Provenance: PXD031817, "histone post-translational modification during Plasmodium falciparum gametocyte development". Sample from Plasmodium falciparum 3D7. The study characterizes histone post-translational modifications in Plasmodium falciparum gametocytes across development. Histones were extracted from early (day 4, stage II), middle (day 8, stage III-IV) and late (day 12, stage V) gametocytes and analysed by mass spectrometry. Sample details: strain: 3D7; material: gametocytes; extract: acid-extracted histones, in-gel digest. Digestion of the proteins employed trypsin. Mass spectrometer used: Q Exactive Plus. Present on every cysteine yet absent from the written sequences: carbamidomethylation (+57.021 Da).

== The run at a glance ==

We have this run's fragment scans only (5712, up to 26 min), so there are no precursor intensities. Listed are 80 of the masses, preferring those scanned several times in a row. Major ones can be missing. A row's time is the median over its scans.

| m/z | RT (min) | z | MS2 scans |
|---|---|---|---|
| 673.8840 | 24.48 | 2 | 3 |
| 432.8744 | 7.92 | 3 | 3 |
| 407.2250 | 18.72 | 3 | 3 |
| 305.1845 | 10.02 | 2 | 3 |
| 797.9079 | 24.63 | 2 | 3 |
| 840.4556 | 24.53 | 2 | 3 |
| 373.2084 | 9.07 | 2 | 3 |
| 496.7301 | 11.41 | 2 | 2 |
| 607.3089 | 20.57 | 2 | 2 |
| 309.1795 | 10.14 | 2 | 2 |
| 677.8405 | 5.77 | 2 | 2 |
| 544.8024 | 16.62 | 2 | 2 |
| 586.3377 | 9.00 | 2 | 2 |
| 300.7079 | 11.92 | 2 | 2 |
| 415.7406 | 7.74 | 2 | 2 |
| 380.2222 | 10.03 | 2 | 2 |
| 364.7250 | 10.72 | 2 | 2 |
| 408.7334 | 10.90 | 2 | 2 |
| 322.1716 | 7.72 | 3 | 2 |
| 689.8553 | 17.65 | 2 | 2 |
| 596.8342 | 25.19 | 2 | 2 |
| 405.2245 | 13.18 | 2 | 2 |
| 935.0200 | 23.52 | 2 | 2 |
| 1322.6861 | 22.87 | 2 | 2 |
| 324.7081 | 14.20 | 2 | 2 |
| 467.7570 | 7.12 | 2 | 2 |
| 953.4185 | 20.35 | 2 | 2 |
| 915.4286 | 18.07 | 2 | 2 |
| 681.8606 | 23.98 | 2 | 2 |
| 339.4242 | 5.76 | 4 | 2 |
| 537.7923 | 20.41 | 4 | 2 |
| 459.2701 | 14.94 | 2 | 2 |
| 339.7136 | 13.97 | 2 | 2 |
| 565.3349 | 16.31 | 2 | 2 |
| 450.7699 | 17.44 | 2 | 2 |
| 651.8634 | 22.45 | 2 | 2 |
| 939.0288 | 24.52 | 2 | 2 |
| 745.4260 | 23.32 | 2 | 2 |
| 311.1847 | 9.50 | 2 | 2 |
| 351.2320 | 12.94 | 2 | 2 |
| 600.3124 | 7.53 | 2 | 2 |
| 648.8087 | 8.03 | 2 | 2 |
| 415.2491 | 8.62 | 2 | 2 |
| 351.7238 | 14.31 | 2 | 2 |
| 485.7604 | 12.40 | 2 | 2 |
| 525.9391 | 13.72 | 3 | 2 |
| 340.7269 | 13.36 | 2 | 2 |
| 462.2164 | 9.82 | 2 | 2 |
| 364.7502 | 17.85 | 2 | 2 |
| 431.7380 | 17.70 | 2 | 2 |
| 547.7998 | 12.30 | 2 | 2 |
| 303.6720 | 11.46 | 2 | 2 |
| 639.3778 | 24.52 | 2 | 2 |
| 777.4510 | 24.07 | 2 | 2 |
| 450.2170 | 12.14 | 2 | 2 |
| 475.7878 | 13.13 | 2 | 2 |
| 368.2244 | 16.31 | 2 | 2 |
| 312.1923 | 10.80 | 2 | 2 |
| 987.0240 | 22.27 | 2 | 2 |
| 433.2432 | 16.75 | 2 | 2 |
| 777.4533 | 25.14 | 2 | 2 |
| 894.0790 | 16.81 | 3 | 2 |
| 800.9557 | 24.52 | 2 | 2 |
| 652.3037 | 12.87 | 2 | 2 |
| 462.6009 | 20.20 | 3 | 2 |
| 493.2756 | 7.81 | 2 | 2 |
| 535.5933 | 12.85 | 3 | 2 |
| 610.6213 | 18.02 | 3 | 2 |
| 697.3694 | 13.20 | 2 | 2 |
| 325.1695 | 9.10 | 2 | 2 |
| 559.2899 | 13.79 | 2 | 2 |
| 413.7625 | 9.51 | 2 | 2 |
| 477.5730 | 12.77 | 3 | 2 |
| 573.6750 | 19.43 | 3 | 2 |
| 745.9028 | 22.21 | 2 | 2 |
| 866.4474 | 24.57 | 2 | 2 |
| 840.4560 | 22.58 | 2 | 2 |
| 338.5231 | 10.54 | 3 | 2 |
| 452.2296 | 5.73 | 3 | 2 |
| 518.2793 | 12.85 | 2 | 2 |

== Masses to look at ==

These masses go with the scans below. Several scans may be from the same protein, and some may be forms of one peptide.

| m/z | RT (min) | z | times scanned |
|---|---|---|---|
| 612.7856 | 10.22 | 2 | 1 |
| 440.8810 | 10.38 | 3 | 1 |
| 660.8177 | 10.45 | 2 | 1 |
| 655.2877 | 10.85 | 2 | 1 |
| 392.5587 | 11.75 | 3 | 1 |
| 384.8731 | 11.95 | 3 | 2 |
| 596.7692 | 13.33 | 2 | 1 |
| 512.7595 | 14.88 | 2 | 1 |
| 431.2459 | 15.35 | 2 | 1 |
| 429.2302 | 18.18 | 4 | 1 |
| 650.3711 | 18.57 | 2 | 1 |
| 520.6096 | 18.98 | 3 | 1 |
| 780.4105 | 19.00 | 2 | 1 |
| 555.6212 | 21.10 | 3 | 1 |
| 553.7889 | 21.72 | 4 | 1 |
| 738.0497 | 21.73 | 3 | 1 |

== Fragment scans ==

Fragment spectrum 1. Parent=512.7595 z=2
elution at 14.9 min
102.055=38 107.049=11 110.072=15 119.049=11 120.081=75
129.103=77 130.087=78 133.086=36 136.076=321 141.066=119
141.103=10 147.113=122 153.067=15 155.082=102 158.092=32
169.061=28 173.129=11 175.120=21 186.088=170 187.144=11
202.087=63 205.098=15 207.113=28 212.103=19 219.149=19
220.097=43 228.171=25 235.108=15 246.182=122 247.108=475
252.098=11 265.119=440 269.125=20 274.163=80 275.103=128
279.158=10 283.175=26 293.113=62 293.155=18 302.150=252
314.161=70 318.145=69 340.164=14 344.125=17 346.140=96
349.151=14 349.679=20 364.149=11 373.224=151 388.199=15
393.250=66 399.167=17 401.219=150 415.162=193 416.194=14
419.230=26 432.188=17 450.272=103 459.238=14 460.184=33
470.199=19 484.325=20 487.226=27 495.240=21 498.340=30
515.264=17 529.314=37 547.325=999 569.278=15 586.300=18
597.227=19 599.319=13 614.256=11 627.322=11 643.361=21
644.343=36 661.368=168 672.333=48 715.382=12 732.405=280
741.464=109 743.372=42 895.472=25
Peak identities: 147.113 (y(1)) | 246.182 (y(2)) | 393.250 (y(3)) | 450.272 (y(4)) | 547.325 (y(5)) | 274.163 (y(5)^2) | 661.368 (y(6)) | 732.405 (y(7)) | 895.472 (y(8)) | 293.113 (b(2)) | 364.149 (b(3)) | 129.103 (y(1)-18) | 130.087 (y(1)-17) | 228.171 (y(2)-18) | 644.343 (y(6)-17) | 715.382 (y(7)-17) | 275.103 (b(2)-18) | 346.140 (b(3)-18) | 460.184 (b(4)-18) | 614.256 (b(6)-18) | 102.055 (a(1)) | 265.119 (a(2)) | 155.082 (internal PG) | 158.092 (internal AN-28) | 186.088 (internal AN) | 205.098 (internal GF) | 207.113 (internal YA-28) | 212.103 (internal NP) | 235.108 (internal YA) | 269.125 (internal NPG) | 302.150 (internal PGF) | 340.164 (internal ANPG) | 349.151 (internal YAN) | 401.219 (internal PGFV) | 416.194 (internal NPGF) | 120.081 (Imm-F) | 136.076 (Imm-Y)
Candidate: EYANPGFVK
Match probability: 0.99

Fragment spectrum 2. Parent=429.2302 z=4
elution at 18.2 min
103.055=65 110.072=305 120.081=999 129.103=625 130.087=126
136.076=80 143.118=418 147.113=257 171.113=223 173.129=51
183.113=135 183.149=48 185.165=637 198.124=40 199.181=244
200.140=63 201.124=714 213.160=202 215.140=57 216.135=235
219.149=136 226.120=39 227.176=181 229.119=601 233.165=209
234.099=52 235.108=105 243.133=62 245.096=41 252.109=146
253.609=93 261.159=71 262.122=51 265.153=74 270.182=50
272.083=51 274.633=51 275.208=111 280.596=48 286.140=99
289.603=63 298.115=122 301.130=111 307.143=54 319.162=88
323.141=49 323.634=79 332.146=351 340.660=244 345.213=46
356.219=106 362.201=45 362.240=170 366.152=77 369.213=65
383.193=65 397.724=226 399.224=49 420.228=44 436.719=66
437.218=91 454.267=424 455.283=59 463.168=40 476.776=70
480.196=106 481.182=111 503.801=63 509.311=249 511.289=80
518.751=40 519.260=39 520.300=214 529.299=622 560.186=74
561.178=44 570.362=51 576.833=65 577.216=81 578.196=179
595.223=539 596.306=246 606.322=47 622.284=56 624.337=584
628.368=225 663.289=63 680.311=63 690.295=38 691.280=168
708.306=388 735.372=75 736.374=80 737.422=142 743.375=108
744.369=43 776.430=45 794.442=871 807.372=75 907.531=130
Peak identities: 147.113 (y(1)) | 275.208 (y(2)) | 362.240 (y(3)) | 509.311 (y(4)) | 624.337 (y(5)) | 737.422 (y(6)) | 369.213 (y(6)^2) | 794.442 (y(7)) | 397.724 (y(7)^2) | 907.531 (y(8)) | 454.267 (y(8)^2) | 503.801 (y(9)^2) | 252.109 (b(3)) | 366.152 (b(4)) | 480.196 (b(5)) | 595.223 (b(6)) | 298.115 (b(6)^2) | 708.306 (b(7)) | 807.372 (b(8)) | 129.103 (y(1)-18) | 130.087 (y(1)-17) | 345.213 (y(3)-17) | 606.322 (y(5)-18) | 776.430 (y(7)-18) | 234.099 (b(3)-18) | 463.168 (b(5)-17) | 577.216 (b(6)-18) | 578.196 (b(6)-17) | 289.603 (b(6)-17^2) | 690.295 (b(7)-18) | 691.280 (b(7)-17) | 680.311 (a(7)) | 143.118 (internal LG-28) | 171.113 (internal LG) | 185.165 (internal LV-28) | 198.124 (internal SK-18) | 201.124 (internal DL-28) | 213.160 (internal LV) | 216.135 (internal SK) | 229.119 (internal DL) | 235.108 (internal FS) | 270.182 (internal VLG) | 286.140 (internal GID) | 399.224 (internal LGID) | 481.182 (internal HNND) | 110.072 (Imm-H) | 120.081 (Imm-F)
Candidate: GGHNNDLVLGIDFSKK
Match probability: 0.99

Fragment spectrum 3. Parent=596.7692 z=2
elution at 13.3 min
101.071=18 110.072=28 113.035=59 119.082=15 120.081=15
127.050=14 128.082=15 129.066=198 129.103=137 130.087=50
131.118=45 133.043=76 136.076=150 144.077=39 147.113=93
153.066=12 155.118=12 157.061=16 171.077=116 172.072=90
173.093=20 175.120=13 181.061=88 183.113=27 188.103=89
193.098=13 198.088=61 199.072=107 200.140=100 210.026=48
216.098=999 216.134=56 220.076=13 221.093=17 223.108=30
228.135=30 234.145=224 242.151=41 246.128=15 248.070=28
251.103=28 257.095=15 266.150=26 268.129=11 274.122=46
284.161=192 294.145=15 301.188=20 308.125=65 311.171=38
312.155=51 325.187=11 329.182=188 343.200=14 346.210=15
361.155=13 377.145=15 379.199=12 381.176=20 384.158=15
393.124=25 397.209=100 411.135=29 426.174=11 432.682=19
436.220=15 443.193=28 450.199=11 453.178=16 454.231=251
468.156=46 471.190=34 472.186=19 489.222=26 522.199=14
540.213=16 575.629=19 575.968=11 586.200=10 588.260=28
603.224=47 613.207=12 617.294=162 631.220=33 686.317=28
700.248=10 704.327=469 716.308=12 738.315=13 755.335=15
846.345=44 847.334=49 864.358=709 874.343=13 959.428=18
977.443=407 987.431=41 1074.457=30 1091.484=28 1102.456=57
Peak identities: 147.113 (y(1)) | 234.145 (y(2)) | 397.209 (y(3)) | 454.231 (y(4)) | 617.294 (y(5)) | 704.327 (y(6)) | 864.358 (y(7)) | 432.682 (y(7)^2) | 977.443 (y(8)) | 1091.484 (y(9)) | 216.098 (b(2)) | 329.182 (b(3)) | 129.103 (y(1)-18) | 130.087 (y(1)-17) | 216.134 (y(2)-18) | 379.199 (y(3)-18) | 436.220 (y(4)-18) | 686.317 (y(6)-18) | 846.345 (y(7)-18) | 847.334 (y(7)-17) | 959.428 (y(8)-18) | 1074.457 (y(9)-17) | 198.088 (b(2)-18) | 199.072 (b(2)-17) | 311.171 (b(3)-18) | 312.155 (b(3)-17) | 472.186 (b(4)-17) | 188.103 (a(2)) | 301.188 (a(3)) | 588.260 (prec-17^2) | 193.098 (internal YG-28) | 200.140 (internal NI-28) | 220.076 (internal CS-28) | 221.093 (internal YG) | 223.108 (internal SY-28) | 228.135 (internal NI) | 246.128 (internal IC-28) | 248.070 (internal CS) | 251.103 (internal SY) | 274.122 (internal IC) | 308.125 (internal SYG) | 361.155 (internal ICS) | 384.158 (internal YGY) | 393.124 (internal CSY-18) | 411.135 (internal CSY) | 468.156 (internal CSYG) | 471.190 (internal SYGY) | 133.043 (Imm-C(cam)) | 136.076 (Imm-Y)
Candidate: TNICSYGYSK
Match probability: 0.99

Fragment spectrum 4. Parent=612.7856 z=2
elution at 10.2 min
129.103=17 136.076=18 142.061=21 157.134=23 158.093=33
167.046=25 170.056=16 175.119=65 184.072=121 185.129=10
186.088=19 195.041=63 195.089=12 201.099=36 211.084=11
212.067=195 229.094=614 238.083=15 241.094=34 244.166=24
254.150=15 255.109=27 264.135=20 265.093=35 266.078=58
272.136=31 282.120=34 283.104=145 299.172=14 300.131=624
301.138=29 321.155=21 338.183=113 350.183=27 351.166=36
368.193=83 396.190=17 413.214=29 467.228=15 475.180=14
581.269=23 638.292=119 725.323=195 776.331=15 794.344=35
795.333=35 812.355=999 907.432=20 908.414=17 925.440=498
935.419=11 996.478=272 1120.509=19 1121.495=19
Peak identities: 175.119 (y(1)) | 338.183 (y(2)) | 467.228 (y(3)) | 581.269 (y(4)) | 638.292 (y(5)) | 725.323 (y(6)) | 812.355 (y(7)) | 925.440 (y(8)) | 996.478 (y(9)) | 229.094 (b(2)) | 300.131 (b(3)) | 413.214 (b(4)) | 158.093 (y(1)-17) | 321.155 (y(2)-17) | 794.344 (y(7)-18) | 795.333 (y(7)-17) | 907.432 (y(8)-18) | 908.414 (y(8)-17) | 211.084 (b(2)-18) | 212.067 (b(2)-17) | 282.120 (b(3)-18) | 283.104 (b(3)-17) | 396.190 (b(4)-17) | 201.099 (a(2)) | 272.136 (a(3)) | 157.134 (internal AI-28) | 185.129 (internal AI) | 186.088 (internal NA) | 299.172 (internal NAI) | 136.076 (Imm-Y)
Candidate: NNAISSGNEYR
Match probability: 0.99

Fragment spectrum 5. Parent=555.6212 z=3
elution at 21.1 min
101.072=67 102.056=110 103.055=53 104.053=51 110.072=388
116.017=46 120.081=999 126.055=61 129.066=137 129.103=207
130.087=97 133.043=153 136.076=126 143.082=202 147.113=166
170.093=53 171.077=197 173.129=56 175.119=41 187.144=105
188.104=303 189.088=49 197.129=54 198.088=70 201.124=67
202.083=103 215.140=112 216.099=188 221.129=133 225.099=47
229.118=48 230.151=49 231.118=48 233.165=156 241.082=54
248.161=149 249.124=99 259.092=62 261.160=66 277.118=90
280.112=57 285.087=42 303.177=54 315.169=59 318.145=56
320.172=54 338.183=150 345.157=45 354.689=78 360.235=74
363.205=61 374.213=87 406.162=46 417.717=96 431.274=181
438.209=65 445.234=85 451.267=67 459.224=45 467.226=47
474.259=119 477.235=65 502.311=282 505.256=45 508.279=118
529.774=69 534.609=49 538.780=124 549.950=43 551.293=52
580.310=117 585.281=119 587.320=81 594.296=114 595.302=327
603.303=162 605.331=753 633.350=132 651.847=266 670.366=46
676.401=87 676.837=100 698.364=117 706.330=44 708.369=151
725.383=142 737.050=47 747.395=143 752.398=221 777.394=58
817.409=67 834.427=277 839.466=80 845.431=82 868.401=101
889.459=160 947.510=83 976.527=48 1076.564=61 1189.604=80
Peak identities: 147.113 (y(1)) | 248.161 (y(2)) | 508.279 (y(4)) | 605.331 (y(5)) | 752.398 (y(6)) | 889.459 (y(7)) | 445.234 (y(7)^2) | 1189.604 (y(10)) | 595.302 (y(10)^2) | 651.847 (y(11)^2) | 725.383 (y(12)^2) | 216.099 (b(2)) | 129.103 (y(1)-18) | 130.087 (y(1)-17) | 230.151 (y(2)-18) | 587.320 (y(5)-18) | 198.088 (b(2)-18) | 345.157 (b(3)-18) | 459.224 (b(4)-17) | 188.104 (a(2)) | 549.950 (prec-17^3) | 173.129 (internal LS-28) | 201.124 (internal LS) | 202.083 (internal SN) | 221.129 (internal TF-28) | 233.165 (internal FL-28) | 249.124 (internal TF) | 261.160 (internal FL) | 315.169 (internal LSN) | 438.209 (internal SNVH) | 110.072 (Imm-H) | 120.081 (Imm-F) | 136.076 (Imm-Y)
Candidate: NTFLSNVHFPPYTK
Match probability: 0.99

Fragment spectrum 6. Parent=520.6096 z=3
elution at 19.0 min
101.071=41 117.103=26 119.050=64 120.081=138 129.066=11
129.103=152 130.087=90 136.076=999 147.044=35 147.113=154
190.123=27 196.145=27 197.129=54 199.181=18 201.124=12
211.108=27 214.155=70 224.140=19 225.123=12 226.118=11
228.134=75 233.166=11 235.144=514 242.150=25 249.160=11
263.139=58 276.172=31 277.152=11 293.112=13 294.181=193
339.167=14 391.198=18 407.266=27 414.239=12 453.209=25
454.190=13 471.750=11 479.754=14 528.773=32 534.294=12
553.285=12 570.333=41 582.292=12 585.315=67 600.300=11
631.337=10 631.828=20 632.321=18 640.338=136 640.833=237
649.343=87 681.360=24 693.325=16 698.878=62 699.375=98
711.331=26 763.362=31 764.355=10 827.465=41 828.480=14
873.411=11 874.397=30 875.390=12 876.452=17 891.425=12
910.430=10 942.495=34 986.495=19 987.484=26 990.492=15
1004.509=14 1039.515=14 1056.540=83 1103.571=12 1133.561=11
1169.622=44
Peak identities: 147.113 (y(1)) | 294.181 (y(2)) | 407.266 (y(3)) | 570.333 (y(4)) | 699.375 (y(5)) | 827.465 (y(6)) | 414.239 (y(6)^2) | 942.495 (y(7)) | 471.750 (y(7)^2) | 1056.540 (y(8)) | 528.773 (y(8)^2) | 1169.622 (y(9)) | 585.315 (y(9)^2) | 649.343 (y(10)^2) | 698.878 (y(11)^2) | 263.139 (b(2)) | 391.198 (b(3)) | 990.492 (b(8)) | 129.103 (y(1)-18) | 130.087 (y(1)-17) | 276.172 (y(2)-18) | 277.152 (y(2)-17) | 681.360 (y(5)-18) | 1039.515 (y(8)-17) | 640.338 (y(10)-18^2) | 640.833 (y(10)-17^2) | 235.144 (a(2)) | 214.155 (internal QL-28) | 228.134 (internal VQ) | 242.150 (internal QL) | 293.112 (internal EY) | 534.294 (internal KEYI) | 101.071 (Imm-Q) | 120.081 (Imm-F) | 136.076 (Imm-Y)
Candidate: YVQLNDKEYIFK
Match probability: 0.99

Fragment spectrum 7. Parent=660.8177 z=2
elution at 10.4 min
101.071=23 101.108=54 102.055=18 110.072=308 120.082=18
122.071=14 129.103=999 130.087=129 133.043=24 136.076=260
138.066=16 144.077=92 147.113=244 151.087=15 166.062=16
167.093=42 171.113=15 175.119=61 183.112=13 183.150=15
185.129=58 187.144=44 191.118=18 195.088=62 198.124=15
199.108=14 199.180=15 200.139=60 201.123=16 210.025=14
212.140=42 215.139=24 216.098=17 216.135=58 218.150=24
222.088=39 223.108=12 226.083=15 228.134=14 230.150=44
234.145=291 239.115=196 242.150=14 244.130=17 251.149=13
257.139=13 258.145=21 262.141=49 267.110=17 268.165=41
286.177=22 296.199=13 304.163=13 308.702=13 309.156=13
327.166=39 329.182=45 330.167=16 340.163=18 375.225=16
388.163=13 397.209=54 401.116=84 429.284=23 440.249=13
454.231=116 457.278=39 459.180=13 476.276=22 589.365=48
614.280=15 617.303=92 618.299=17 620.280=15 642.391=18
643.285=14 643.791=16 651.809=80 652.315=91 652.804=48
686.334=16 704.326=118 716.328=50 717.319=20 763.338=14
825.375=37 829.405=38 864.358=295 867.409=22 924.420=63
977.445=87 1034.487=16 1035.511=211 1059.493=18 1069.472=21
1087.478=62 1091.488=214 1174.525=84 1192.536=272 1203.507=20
Relative to scan 3, the neutral mass is about 128.10 Da heavier. Recurring here: scan 3's y(1), y(2), y(3), y(4), y(7), y(8) and y(9). Shifted by that mass: scan 3's b(3) to 457.278 (b(4) here).
Peak identities: 147.113 (y(1)) | 234.145 (y(2)) | 397.209 (y(3)) | 454.231 (y(4)) | 864.358 (y(7)) | 977.445 (y(8)) | 1091.488 (y(9)) | 1192.536 (y(10)) | 230.150 (b(2)) | 457.278 (b(4)) | 617.303 (b(5)) | 309.156 (b(5)^2) | 867.409 (b(7)) | 924.420 (b(8)) | 1087.478 (b(9)) | 1174.525 (b(10)) | 129.103 (y(1)-18) | 130.087 (y(1)-17) | 216.135 (y(2)-18) | 212.140 (b(2)-18) | 327.166 (b(3)-17) | 440.249 (b(4)-17) | 686.334 (b(6)-18) | 1069.472 (b(9)-18) | 101.108 (a(1)) | 429.284 (a(4)) | 1059.493 (a(9)) | 651.809 (prec-18^2) | 652.315 (prec-17^2) | 200.139 (internal NI-28) | 216.098 (internal TN) | 228.134 (internal NI) | 329.182 (internal TNI) | 388.163 (internal NIC) | 133.043 (Imm-C(cam)) | 136.076 (Imm-Y)
Candidate: KTNICSYGYSK
Match probability: 0.99

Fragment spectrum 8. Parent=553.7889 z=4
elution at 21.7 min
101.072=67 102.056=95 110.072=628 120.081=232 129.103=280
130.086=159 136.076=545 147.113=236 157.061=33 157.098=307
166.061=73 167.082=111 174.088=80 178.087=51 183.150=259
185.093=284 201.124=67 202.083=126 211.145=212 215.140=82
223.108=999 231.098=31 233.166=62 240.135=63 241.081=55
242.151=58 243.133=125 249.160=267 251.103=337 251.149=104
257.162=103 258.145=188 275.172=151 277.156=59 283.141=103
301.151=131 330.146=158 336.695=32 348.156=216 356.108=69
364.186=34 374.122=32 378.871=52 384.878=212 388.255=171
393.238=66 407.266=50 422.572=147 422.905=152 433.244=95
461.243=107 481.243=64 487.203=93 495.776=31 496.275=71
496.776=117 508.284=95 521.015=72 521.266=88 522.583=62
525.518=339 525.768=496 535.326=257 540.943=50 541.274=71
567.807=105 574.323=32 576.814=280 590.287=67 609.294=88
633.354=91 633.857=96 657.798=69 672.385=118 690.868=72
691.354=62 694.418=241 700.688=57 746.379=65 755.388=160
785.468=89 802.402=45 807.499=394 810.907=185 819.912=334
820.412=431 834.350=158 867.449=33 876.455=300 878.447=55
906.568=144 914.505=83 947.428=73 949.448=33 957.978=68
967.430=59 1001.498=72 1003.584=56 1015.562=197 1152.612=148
Peak identities: 147.113 (y(1)) | 275.172 (y(2)) | 388.255 (y(3)) | 535.326 (y(4)) | 672.385 (y(5)) | 336.695 (y(5)^2) | 785.468 (y(6)) | 393.238 (y(6)^2) | 914.505 (y(7)) | 1015.562 (y(8)) | 508.284 (y(8)^2) | 1152.612 (y(9)) | 576.814 (y(9)^2) | 384.878 (y(9)^3) | 633.354 (y(10)^2) | 422.572 (y(10)^3) | 690.868 (y(11)^2) | 755.388 (y(12)^2) | 819.912 (y(13)^2) | 876.455 (y(14)^2) | 957.978 (y(15)^2) | 1001.498 (y(16)^2) | 525.518 (y(17)^4) | 211.145 (b(2)) | 461.243 (b(4)) | 574.323 (b(5)) | 947.428 (b(8)) | 129.103 (y(1)-18) | 130.086 (y(1)-17) | 257.162 (y(2)-18) | 258.145 (y(2)-17) | 567.807 (y(9)-18^2) | 746.379 (y(12)-18^2) | 810.907 (y(13)-18^2) | 867.449 (y(14)-18^2) | 590.287 (b(10)-18^2) | 183.150 (a(2)) | 433.244 (a(4)) | 157.098 (internal PS-28) | 167.082 (internal PS-18) | 185.093 (internal PS) | 215.140 (internal IE-28) | 223.108 (internal SY-28) | 231.098 (internal TE) | 242.151 (internal LQ) | 243.133 (internal IE) | 249.160 (internal YI-28) | 251.103 (internal SY) | 251.149 (internal IH) | 277.156 (internal YI) | 330.146 (internal PSY-18) | 348.156 (internal PSY) | 356.108 (internal EED-18) | 364.186 (internal SYI) | 374.122 (internal EED) | 481.243 (internal IHTE) | 487.203 (internal IEED) | 101.072 (Imm-Q) | 102.056 (Imm-E) | 110.072 (Imm-H) | 120.081 (Imm-F) | 136.076 (Imm-Y) | 422.905 (y(10)^3 13C) | 525.768 (y(17)^4 13C) | 633.857 (y(10)^2 13C) | 820.412 (y(13)^2 13C)
Candidate: LPSYIEEDIHTELHFLQK
Match probability: 0.99

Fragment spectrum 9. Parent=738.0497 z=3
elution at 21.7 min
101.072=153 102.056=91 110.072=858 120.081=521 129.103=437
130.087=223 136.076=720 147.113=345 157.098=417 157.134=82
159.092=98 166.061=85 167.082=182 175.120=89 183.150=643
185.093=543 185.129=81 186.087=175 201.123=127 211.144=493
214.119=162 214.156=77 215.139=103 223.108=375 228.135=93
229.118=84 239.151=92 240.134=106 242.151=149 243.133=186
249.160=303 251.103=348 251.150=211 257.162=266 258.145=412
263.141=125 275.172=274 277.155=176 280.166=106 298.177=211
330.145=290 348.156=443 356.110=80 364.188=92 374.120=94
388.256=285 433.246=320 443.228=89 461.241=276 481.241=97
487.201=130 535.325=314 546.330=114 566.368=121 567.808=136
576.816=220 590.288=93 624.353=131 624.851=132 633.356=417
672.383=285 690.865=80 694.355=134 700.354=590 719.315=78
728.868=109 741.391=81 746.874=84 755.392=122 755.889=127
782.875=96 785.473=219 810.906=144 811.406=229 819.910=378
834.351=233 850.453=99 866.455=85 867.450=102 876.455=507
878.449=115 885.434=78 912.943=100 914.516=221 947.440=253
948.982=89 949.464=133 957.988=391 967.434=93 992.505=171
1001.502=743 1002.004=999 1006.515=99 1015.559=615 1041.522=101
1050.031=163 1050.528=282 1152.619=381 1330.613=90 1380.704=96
Same neutral mass as scan 8, in a different charge state and at about the same time. Recurring here: scan 8's y(9)^2, y(10)^2, y(11)^2, y(12)^2, y(13)^2, y(14)^2, y(15)^2 and y(16)^2.
Peak identities: 147.113 (y(1)) | 275.172 (y(2)) | 388.256 (y(3)) | 535.325 (y(4)) | 672.383 (y(5)) | 785.473 (y(6)) | 914.516 (y(7)) | 1015.559 (y(8)) | 1152.619 (y(9)) | 576.816 (y(9)^2) | 633.356 (y(10)^2) | 690.865 (y(11)^2) | 755.392 (y(12)^2) | 819.910 (y(13)^2) | 876.455 (y(14)^2) | 957.988 (y(15)^2) | 1001.502 (y(16)^2) | 1050.031 (y(17)^2) | 700.354 (y(17)^3) | 211.144 (b(2)) | 298.177 (b(3)) | 461.241 (b(4)) | 947.440 (b(8)) | 912.943 (b(15)^2) | 129.103 (y(1)-18) | 130.087 (y(1)-17) | 257.162 (y(2)-18) | 258.145 (y(2)-17) | 567.808 (y(9)-18^2) | 624.353 (y(10)-18^2) | 746.874 (y(12)-17^2) | 810.906 (y(13)-18^2) | 811.406 (y(13)-17^2) | 867.450 (y(14)-18^2) | 948.982 (y(15)-18^2) | 949.464 (y(15)-17^2) | 992.505 (y(16)-18^2) | 1041.522 (y(17)-17^2) | 280.166 (b(3)-18) | 443.228 (b(4)-18) | 590.288 (b(10)-18^2) | 183.150 (a(2)) | 433.246 (a(4)) | 157.098 (internal PS-28) | 167.082 (internal PS-18) | 185.093 (internal PS) | 201.123 (internal DI-28) | 214.156 (internal LQ-28) | 215.139 (internal IE-28) | 223.108 (internal SY-28) | 229.118 (internal DI) | 242.151 (internal LQ) | 243.133 (internal IE) | 249.160 (internal YI-28) | 251.103 (internal SY) | 251.150 (internal IH) | 277.155 (internal YI) | 330.145 (internal PSY-18) | 348.156 (internal PSY) | 356.110 (internal EED-18) | 364.188 (internal SYI) | 374.120 (internal EED) | 481.241 (internal IHTE) | 101.072 (Imm-Q) | 102.056 (Imm-E) | 110.072 (Imm-H) | 120.081 (Imm-F) | 136.076 (Imm-Y) | 624.851 (y(10)-18^2 13C) | 755.889 (y(12)^2 13C) | 1002.004 (y(16)^2 13C) | 1050.528 (y(17)^2 13C)
Candidate: LPSYIEEDIHTELHFLQK
Match probability: 0.99

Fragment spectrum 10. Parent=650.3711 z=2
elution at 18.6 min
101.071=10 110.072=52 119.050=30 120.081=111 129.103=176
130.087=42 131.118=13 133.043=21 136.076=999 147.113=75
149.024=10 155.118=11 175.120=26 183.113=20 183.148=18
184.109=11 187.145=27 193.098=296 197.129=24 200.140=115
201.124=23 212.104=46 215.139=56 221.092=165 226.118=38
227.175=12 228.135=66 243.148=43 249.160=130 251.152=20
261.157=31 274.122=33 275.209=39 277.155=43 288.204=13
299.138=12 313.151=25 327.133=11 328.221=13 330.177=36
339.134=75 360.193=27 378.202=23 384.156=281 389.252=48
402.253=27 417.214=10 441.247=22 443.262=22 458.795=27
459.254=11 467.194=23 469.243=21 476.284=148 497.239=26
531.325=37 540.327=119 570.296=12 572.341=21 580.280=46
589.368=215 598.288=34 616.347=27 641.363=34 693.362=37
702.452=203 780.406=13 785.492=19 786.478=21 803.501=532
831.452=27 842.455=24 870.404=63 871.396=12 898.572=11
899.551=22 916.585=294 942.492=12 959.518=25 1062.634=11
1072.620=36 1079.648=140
Peak identities: 147.113 (y(1)) | 275.209 (y(2)) | 389.252 (y(3)) | 476.284 (y(4)) | 589.368 (y(5)) | 702.452 (y(6)) | 803.501 (y(7)) | 402.253 (y(7)^2) | 916.585 (y(8)) | 458.795 (y(8)^2) | 1079.648 (y(9)) | 540.327 (y(9)^2) | 221.092 (b(2)) | 384.156 (b(3)) | 497.239 (b(4)) | 598.288 (b(5)) | 129.103 (y(1)-18) | 130.087 (y(1)-17) | 459.254 (y(4)-17) | 572.341 (y(5)-17) | 785.492 (y(7)-18) | 786.478 (y(7)-17) | 898.572 (y(8)-18) | 899.551 (y(8)-17) | 531.325 (y(9)-18^2) | 580.280 (b(5)-18) | 693.362 (b(6)-18) | 193.098 (a(2)) | 469.243 (a(4)) | 570.296 (a(5)) | 641.363 (prec-18^2) | 183.113 (internal LS-18) | 187.145 (internal LT-28) | 197.129 (internal LT-18) | 201.124 (internal LS) | 215.139 (internal LT) | 227.175 (internal IL) | 249.160 (internal YL-28) | 277.155 (internal YL) | 299.138 (internal YY-28) | 327.133 (internal YY) | 328.221 (internal LTI) | 330.177 (internal SNK) | 360.193 (internal YLT-18) | 378.202 (internal YLT) | 443.262 (internal LSNK) | 136.076 (Imm-Y)
Candidate: GYYLTILSNKK
Match probability: 0.99

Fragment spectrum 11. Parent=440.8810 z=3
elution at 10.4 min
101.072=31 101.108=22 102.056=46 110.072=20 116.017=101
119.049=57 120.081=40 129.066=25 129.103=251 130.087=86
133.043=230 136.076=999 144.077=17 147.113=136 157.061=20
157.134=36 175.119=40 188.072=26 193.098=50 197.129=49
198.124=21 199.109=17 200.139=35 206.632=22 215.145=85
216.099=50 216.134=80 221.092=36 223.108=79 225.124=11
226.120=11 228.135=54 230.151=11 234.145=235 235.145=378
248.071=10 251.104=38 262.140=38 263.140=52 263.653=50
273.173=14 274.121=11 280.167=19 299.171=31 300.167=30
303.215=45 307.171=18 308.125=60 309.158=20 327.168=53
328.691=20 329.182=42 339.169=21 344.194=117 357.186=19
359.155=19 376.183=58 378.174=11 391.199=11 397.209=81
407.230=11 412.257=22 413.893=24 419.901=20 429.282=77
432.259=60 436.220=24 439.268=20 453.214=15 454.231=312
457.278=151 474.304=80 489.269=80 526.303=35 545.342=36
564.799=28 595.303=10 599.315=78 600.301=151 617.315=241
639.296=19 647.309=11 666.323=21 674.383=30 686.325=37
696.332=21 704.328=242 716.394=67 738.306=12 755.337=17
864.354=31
Same neutral mass as scan 7, at another charge and at about the same time. The peaks in common include scan 7's b(4), b(5), b(5)^2, y(1), y(2), y(3), y(4) and y(7).
Peak identities: 147.113 (y(1)) | 234.145 (y(2)) | 397.209 (y(3)) | 199.109 (y(3)^2) | 454.231 (y(4)) | 864.354 (y(7)) | 230.151 (b(2)) | 344.194 (b(3)) | 457.278 (b(4)) | 617.315 (b(5)) | 309.158 (b(5)^2) | 129.103 (y(1)-18) | 130.087 (y(1)-17) | 216.134 (y(2)-18) | 436.220 (y(4)-18) | 327.168 (b(3)-17) | 439.268 (b(4)-18) | 686.325 (b(6)-18) | 101.108 (a(1)) | 429.282 (a(4)) | 193.098 (internal YG-28) | 200.139 (internal NI-28) | 216.099 (internal TN) | 221.092 (internal YG) | 223.108 (internal SY-28) | 228.135 (internal NI) | 248.071 (internal CS) | 251.104 (internal SY) | 274.121 (internal IC) | 308.125 (internal SYG) | 329.182 (internal TNI) | 133.043 (Imm-C(cam)) | 136.076 (Imm-Y)
Candidate: KTNICSYGYSK
Match probability: 0.99

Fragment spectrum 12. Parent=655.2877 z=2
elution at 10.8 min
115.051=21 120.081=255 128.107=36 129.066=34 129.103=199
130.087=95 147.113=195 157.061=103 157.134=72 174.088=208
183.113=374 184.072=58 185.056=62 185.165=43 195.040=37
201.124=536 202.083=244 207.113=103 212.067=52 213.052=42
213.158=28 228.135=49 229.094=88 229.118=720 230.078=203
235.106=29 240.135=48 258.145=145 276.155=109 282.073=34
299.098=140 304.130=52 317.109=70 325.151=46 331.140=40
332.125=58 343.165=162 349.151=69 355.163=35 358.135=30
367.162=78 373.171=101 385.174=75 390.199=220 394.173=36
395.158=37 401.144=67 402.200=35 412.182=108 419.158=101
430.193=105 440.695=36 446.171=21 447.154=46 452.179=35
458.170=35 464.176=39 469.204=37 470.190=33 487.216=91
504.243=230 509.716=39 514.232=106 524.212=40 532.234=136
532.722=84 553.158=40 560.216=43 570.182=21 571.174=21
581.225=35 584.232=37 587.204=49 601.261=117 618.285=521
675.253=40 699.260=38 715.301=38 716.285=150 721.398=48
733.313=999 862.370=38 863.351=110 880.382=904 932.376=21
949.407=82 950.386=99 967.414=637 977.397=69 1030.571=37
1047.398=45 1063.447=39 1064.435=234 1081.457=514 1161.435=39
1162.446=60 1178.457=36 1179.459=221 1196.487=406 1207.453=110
Peak identities: 147.113 (y(1)) | 276.155 (y(2)) | 390.199 (y(3)) | 504.243 (y(4)) | 618.285 (y(5)) | 733.313 (y(6)) | 367.162 (y(6)^2) | 880.382 (y(7)) | 440.695 (y(7)^2) | 967.414 (y(8)) | 1081.457 (y(9)) | 1196.487 (y(10)) | 229.118 (b(2)) | 343.165 (b(3)) | 430.193 (b(4)) | 129.103 (y(1)-18) | 130.087 (y(1)-17) | 258.145 (y(2)-18) | 373.171 (y(3)-17) | 487.216 (y(4)-17) | 601.261 (y(5)-17) | 715.301 (y(6)-18) | 716.285 (y(6)-17) | 862.370 (y(7)-18) | 863.351 (y(7)-17) | 949.407 (y(8)-18) | 950.386 (y(8)-17) | 1063.447 (y(9)-18) | 1064.435 (y(9)-17) | 532.722 (y(9)-17^2) | 1179.459 (y(10)-17) | 325.151 (b(3)-18) | 412.182 (b(4)-18) | 201.124 (a(2)) | 402.200 (a(4)) | 174.088 (internal NS-28) | 184.072 (internal NS-18) | 202.083 (internal NS) | 207.113 (internal SF-28) | 229.094 (internal NN) | 230.078 (internal DN) | 235.106 (internal SF) | 299.098 (internal DNS-18) | 317.109 (internal DNS) | 331.140 (internal NSF-18) | 349.151 (internal NSF) | 358.135 (internal NNE) | 464.176 (internal DNSF) | 120.081 (Imm-F)
Candidate: LDNSFDNNNEK
Match probability: 0.99

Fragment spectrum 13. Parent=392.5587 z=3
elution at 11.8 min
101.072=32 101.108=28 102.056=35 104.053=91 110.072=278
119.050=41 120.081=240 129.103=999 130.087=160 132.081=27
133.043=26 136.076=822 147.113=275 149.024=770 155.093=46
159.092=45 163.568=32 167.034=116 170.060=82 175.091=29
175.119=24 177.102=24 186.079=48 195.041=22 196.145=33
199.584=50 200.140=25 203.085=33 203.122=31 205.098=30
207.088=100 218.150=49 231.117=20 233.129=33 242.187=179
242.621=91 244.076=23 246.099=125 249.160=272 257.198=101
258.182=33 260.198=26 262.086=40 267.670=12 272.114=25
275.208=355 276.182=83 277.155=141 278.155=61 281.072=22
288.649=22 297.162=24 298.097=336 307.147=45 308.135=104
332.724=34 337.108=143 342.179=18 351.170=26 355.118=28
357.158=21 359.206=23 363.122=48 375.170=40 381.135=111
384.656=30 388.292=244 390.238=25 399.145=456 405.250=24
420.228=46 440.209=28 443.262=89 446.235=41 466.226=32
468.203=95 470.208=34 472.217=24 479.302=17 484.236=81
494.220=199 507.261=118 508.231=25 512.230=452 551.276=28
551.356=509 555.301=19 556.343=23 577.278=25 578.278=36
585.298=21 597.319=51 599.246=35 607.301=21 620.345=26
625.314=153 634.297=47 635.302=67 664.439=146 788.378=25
Peak identities: 147.113 (y(1)) | 275.208 (y(2)) | 388.292 (y(3)) | 551.356 (y(4)) | 276.182 (y(4)^2) | 664.439 (y(5)) | 332.724 (y(5)^2) | 298.097 (b(2)) | 399.145 (b(3)) | 512.230 (b(4)) | 625.314 (b(5)) | 788.378 (b(6)) | 129.103 (y(1)-18) | 130.087 (y(1)-17) | 257.198 (y(2)-18) | 258.182 (y(2)-17) | 267.670 (y(4)-17^2) | 381.135 (b(3)-18) | 494.220 (b(4)-18) | 607.301 (b(5)-18) | 484.236 (a(4)) | 597.319 (a(5)) | 242.187 (internal LK) | 244.076 (internal CT-18) | 249.160 (internal LY-28) | 262.086 (internal CT) | 277.155 (internal LY) | 357.158 (internal CTL-18) | 375.170 (internal CTL) | 390.238 (internal LLY) | 405.250 (internal YLK) | 101.108 (Imm-K) | 110.072 (Imm-H) | 133.043 (Imm-C(cam)) | 136.076 (Imm-Y)
Candidate: HCTLLYLKK
Match probability: 0.99

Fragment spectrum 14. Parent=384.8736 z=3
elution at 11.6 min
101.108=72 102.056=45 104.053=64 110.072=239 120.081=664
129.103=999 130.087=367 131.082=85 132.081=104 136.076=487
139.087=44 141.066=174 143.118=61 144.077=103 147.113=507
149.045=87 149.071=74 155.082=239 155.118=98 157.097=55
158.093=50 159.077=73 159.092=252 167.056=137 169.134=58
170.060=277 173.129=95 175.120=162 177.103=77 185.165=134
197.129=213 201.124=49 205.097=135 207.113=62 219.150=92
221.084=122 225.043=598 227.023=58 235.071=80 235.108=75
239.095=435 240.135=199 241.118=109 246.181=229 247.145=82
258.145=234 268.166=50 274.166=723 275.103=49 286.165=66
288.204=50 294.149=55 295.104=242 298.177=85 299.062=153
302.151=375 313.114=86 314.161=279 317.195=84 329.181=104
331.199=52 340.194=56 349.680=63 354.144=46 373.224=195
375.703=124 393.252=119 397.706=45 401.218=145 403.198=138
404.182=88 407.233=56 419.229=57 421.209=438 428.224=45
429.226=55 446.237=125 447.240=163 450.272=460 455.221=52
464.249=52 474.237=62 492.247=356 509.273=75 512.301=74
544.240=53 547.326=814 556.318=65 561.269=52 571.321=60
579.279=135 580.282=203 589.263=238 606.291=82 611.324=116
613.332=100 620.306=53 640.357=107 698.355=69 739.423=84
Compared with scan 1, this peptide measures about 128.09 Da heavier. The peaks in common include that scan's y(1), y(2), y(3), y(4), y(5) and y(5)^2. Shifted by that mass: that scan's b(2) to 421.209 (b(3) here), b(3) to 492.247 (b(4) here).
Peak identities: 147.113 (y(1)) | 246.181 (y(2)) | 393.252 (y(3)) | 197.129 (y(3)^2) | 450.272 (y(4)) | 547.326 (y(5)) | 274.166 (y(5)^2) | 258.145 (b(2)) | 421.209 (b(3)) | 492.247 (b(4)) | 606.291 (b(5)) | 129.103 (y(1)-18) | 130.087 (y(1)-17) | 240.135 (b(2)-18) | 241.118 (b(2)-17) | 403.198 (b(3)-18) | 404.182 (b(3)-17) | 474.237 (b(4)-18) | 589.263 (b(5)-17) | 101.108 (a(1)) | 464.249 (a(4)) | 155.082 (internal PG) | 177.103 (internal GF-28) | 205.097 (internal GF) | 207.113 (internal YA-28) | 219.150 (internal FV-28) | 235.108 (internal YA) | 247.145 (internal FV) | 302.151 (internal PGF) | 401.218 (internal PGFV) | 102.056 (Imm-E) | 120.081 (Imm-F) | 136.076 (Imm-Y)
Candidate: KEYANPGFVK
Match probability: 0.99

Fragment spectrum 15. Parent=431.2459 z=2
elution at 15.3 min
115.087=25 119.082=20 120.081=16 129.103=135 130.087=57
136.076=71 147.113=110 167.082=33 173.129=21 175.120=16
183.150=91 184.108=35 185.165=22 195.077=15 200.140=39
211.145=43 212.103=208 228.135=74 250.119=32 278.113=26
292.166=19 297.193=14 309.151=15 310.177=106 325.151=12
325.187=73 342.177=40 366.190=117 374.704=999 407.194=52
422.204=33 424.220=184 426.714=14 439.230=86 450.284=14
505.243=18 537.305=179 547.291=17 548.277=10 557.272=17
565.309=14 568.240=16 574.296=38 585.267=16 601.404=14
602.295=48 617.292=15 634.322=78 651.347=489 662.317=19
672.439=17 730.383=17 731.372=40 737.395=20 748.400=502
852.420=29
Peak identities: 147.113 (y(1)) | 310.177 (y(2)) | 424.220 (y(3)) | 537.305 (y(4)) | 651.347 (y(5)) | 748.400 (y(6)) | 374.704 (y(6)^2) | 211.145 (b(2)) | 325.187 (b(3)) | 129.103 (y(1)-18) | 130.087 (y(1)-17) | 292.166 (y(2)-18) | 407.194 (y(3)-17) | 634.322 (y(5)-17) | 731.372 (y(6)-17) | 366.190 (y(6)-17^2) | 183.150 (a(2)) | 297.193 (a(3)) | 184.108 (internal PN-28) | 200.140 (internal NI-28) | 212.103 (internal PN) | 228.135 (internal NI) | 250.119 (internal NY-28) | 278.113 (internal NY) | 342.177 (internal NIN) | 439.230 (internal PNIN) | 505.243 (internal NINY) | 602.295 (internal PNINY) | 136.076 (Imm-Y)
Candidate: LPNINYK
Match probability: 0.99
Likely also present: TQLVDTADKFR [z=3] - 175.120 (y(1)) | 450.284 (y(3)) | 565.309 (y(4)) | 737.395 (y(6)) | 852.420 (y(7))

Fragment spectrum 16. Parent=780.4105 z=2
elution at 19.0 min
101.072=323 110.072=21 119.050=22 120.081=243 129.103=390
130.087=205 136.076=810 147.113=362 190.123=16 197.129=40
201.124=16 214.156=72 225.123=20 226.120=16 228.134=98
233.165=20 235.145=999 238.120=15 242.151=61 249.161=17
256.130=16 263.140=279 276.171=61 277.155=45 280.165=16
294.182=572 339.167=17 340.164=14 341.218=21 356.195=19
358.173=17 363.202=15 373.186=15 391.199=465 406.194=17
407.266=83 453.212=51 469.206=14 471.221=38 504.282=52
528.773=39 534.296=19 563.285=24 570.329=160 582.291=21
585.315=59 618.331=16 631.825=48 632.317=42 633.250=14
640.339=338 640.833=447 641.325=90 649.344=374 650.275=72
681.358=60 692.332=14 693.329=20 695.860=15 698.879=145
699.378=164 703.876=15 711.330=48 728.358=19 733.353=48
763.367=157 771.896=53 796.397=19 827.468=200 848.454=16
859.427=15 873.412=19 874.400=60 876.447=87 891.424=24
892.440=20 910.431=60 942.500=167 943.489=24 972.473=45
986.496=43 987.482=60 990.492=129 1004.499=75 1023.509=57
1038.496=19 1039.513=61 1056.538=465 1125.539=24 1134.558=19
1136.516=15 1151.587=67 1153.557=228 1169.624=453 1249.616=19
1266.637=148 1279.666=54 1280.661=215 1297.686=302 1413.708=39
The same neutral mass as scan 6, in a different charge state and at about the same time. Recurring here: that scan's y(6), y(7), y(8), y(8)^2, y(9), y(9)^2, y(10)^2 and y(11)^2.
Peak identities: 147.113 (y(1)) | 294.182 (y(2)) | 407.266 (y(3)) | 570.329 (y(4)) | 699.378 (y(5)) | 827.468 (y(6)) | 942.500 (y(7)) | 1056.538 (y(8)) | 528.773 (y(8)^2) | 1169.624 (y(9)) | 585.315 (y(9)^2) | 1297.686 (y(10)) | 649.344 (y(10)^2) | 698.879 (y(11)^2) | 263.140 (b(2)) | 391.199 (b(3)) | 504.282 (b(4)) | 618.331 (b(5)) | 733.353 (b(6)) | 990.492 (b(8)) | 1153.557 (b(9)) | 1266.637 (b(10)) | 1413.708 (b(11)) | 129.103 (y(1)-18) | 130.087 (y(1)-17) | 276.171 (y(2)-18) | 277.155 (y(2)-17) | 681.358 (y(5)-18) | 1039.513 (y(8)-17) | 1279.666 (y(10)-18) | 1280.661 (y(10)-17) | 640.339 (y(10)-18^2) | 640.833 (y(10)-17^2) | 373.186 (b(3)-18) | 972.473 (b(8)-18) | 1249.616 (b(10)-17) | 235.145 (a(2)) | 363.202 (a(3)) | 771.896 (prec-17^2) | 214.156 (internal QL-28) | 228.134 (internal VQ) | 242.151 (internal QL) | 341.218 (internal VQL) | 356.195 (internal QLN) | 358.173 (internal NDK) | 471.221 (internal QLND) | 534.296 (internal KEYI) | 101.072 (Imm-Q) | 120.081 (Imm-F) | 136.076 (Imm-Y)
Candidate: YVQLNDKEYIFK
Match probability: 0.99

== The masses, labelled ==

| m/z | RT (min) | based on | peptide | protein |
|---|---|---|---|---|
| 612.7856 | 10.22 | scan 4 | NNAISSGNEYR | Secreted ookinete protein, putative (A0A5K1K8W5) |
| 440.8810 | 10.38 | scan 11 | KTNICSYGYSK | Secreted ookinete protein, putative (A0A5K1K8W5) |
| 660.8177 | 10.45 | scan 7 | KTNICSYGYSK | Secreted ookinete protein, putative (A0A5K1K8W5) |
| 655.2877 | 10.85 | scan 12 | LDNSFDNNNEK | Secreted ookinete protein, putative (A0A5K1K8W5) |
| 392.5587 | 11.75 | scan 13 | HCTLLYLKK | Secreted ookinete protein, putative (A0A5K1K8W5) |
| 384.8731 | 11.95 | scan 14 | KEYANPGFVK | Secreted ookinete protein, putative (A0A5K1K8W5) |
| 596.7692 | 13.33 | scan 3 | TNICSYGYSK | Secreted ookinete protein, putative (A0A5K1K8W5) |
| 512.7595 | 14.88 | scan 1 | EYANPGFVK | Secreted ookinete protein, putative (A0A5K1K8W5) |
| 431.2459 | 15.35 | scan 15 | LPNINYK | Secreted ookinete protein, putative (A0A5K1K8W5) |
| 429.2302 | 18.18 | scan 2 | GGHNNDLVLGIDFSKK | Secreted ookinete protein, putative (A0A5K1K8W5) |
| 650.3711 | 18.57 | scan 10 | GYYLTILSNKK | Secreted ookinete protein, putative (A0A5K1K8W5) |
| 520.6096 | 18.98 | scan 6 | YVQLNDKEYIFK | Secreted ookinete protein, putative (A0A5K1K8W5) |
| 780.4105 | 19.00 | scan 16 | YVQLNDKEYIFK | Secreted ookinete protein, putative (A0A5K1K8W5) |
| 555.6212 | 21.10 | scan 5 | NTFLSNVHFPPYTK | Secreted ookinete protein, putative (A0A5K1K8W5) |
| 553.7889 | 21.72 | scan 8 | LPSYIEEDIHTELHFLQK | Secreted ookinete protein, putative (A0A5K1K8W5) |
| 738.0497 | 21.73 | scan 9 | LPSYIEEDIHTELHFLQK | Secreted ookinete protein, putative (A0A5K1K8W5) |

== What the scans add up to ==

- Scans 1, 2, 3, 4, 5, 6, 7, 8, 9, 10, 11, 12, 13, 14, 15 and 16: 13 peptides of Secreted ookinete protein, putative (PF3D7_0513700, A0A5K1K8W5). These scans cover residues 277-287, 309-319, 354-371, 494-504, 518-568 and 582-607 of its 735 residues.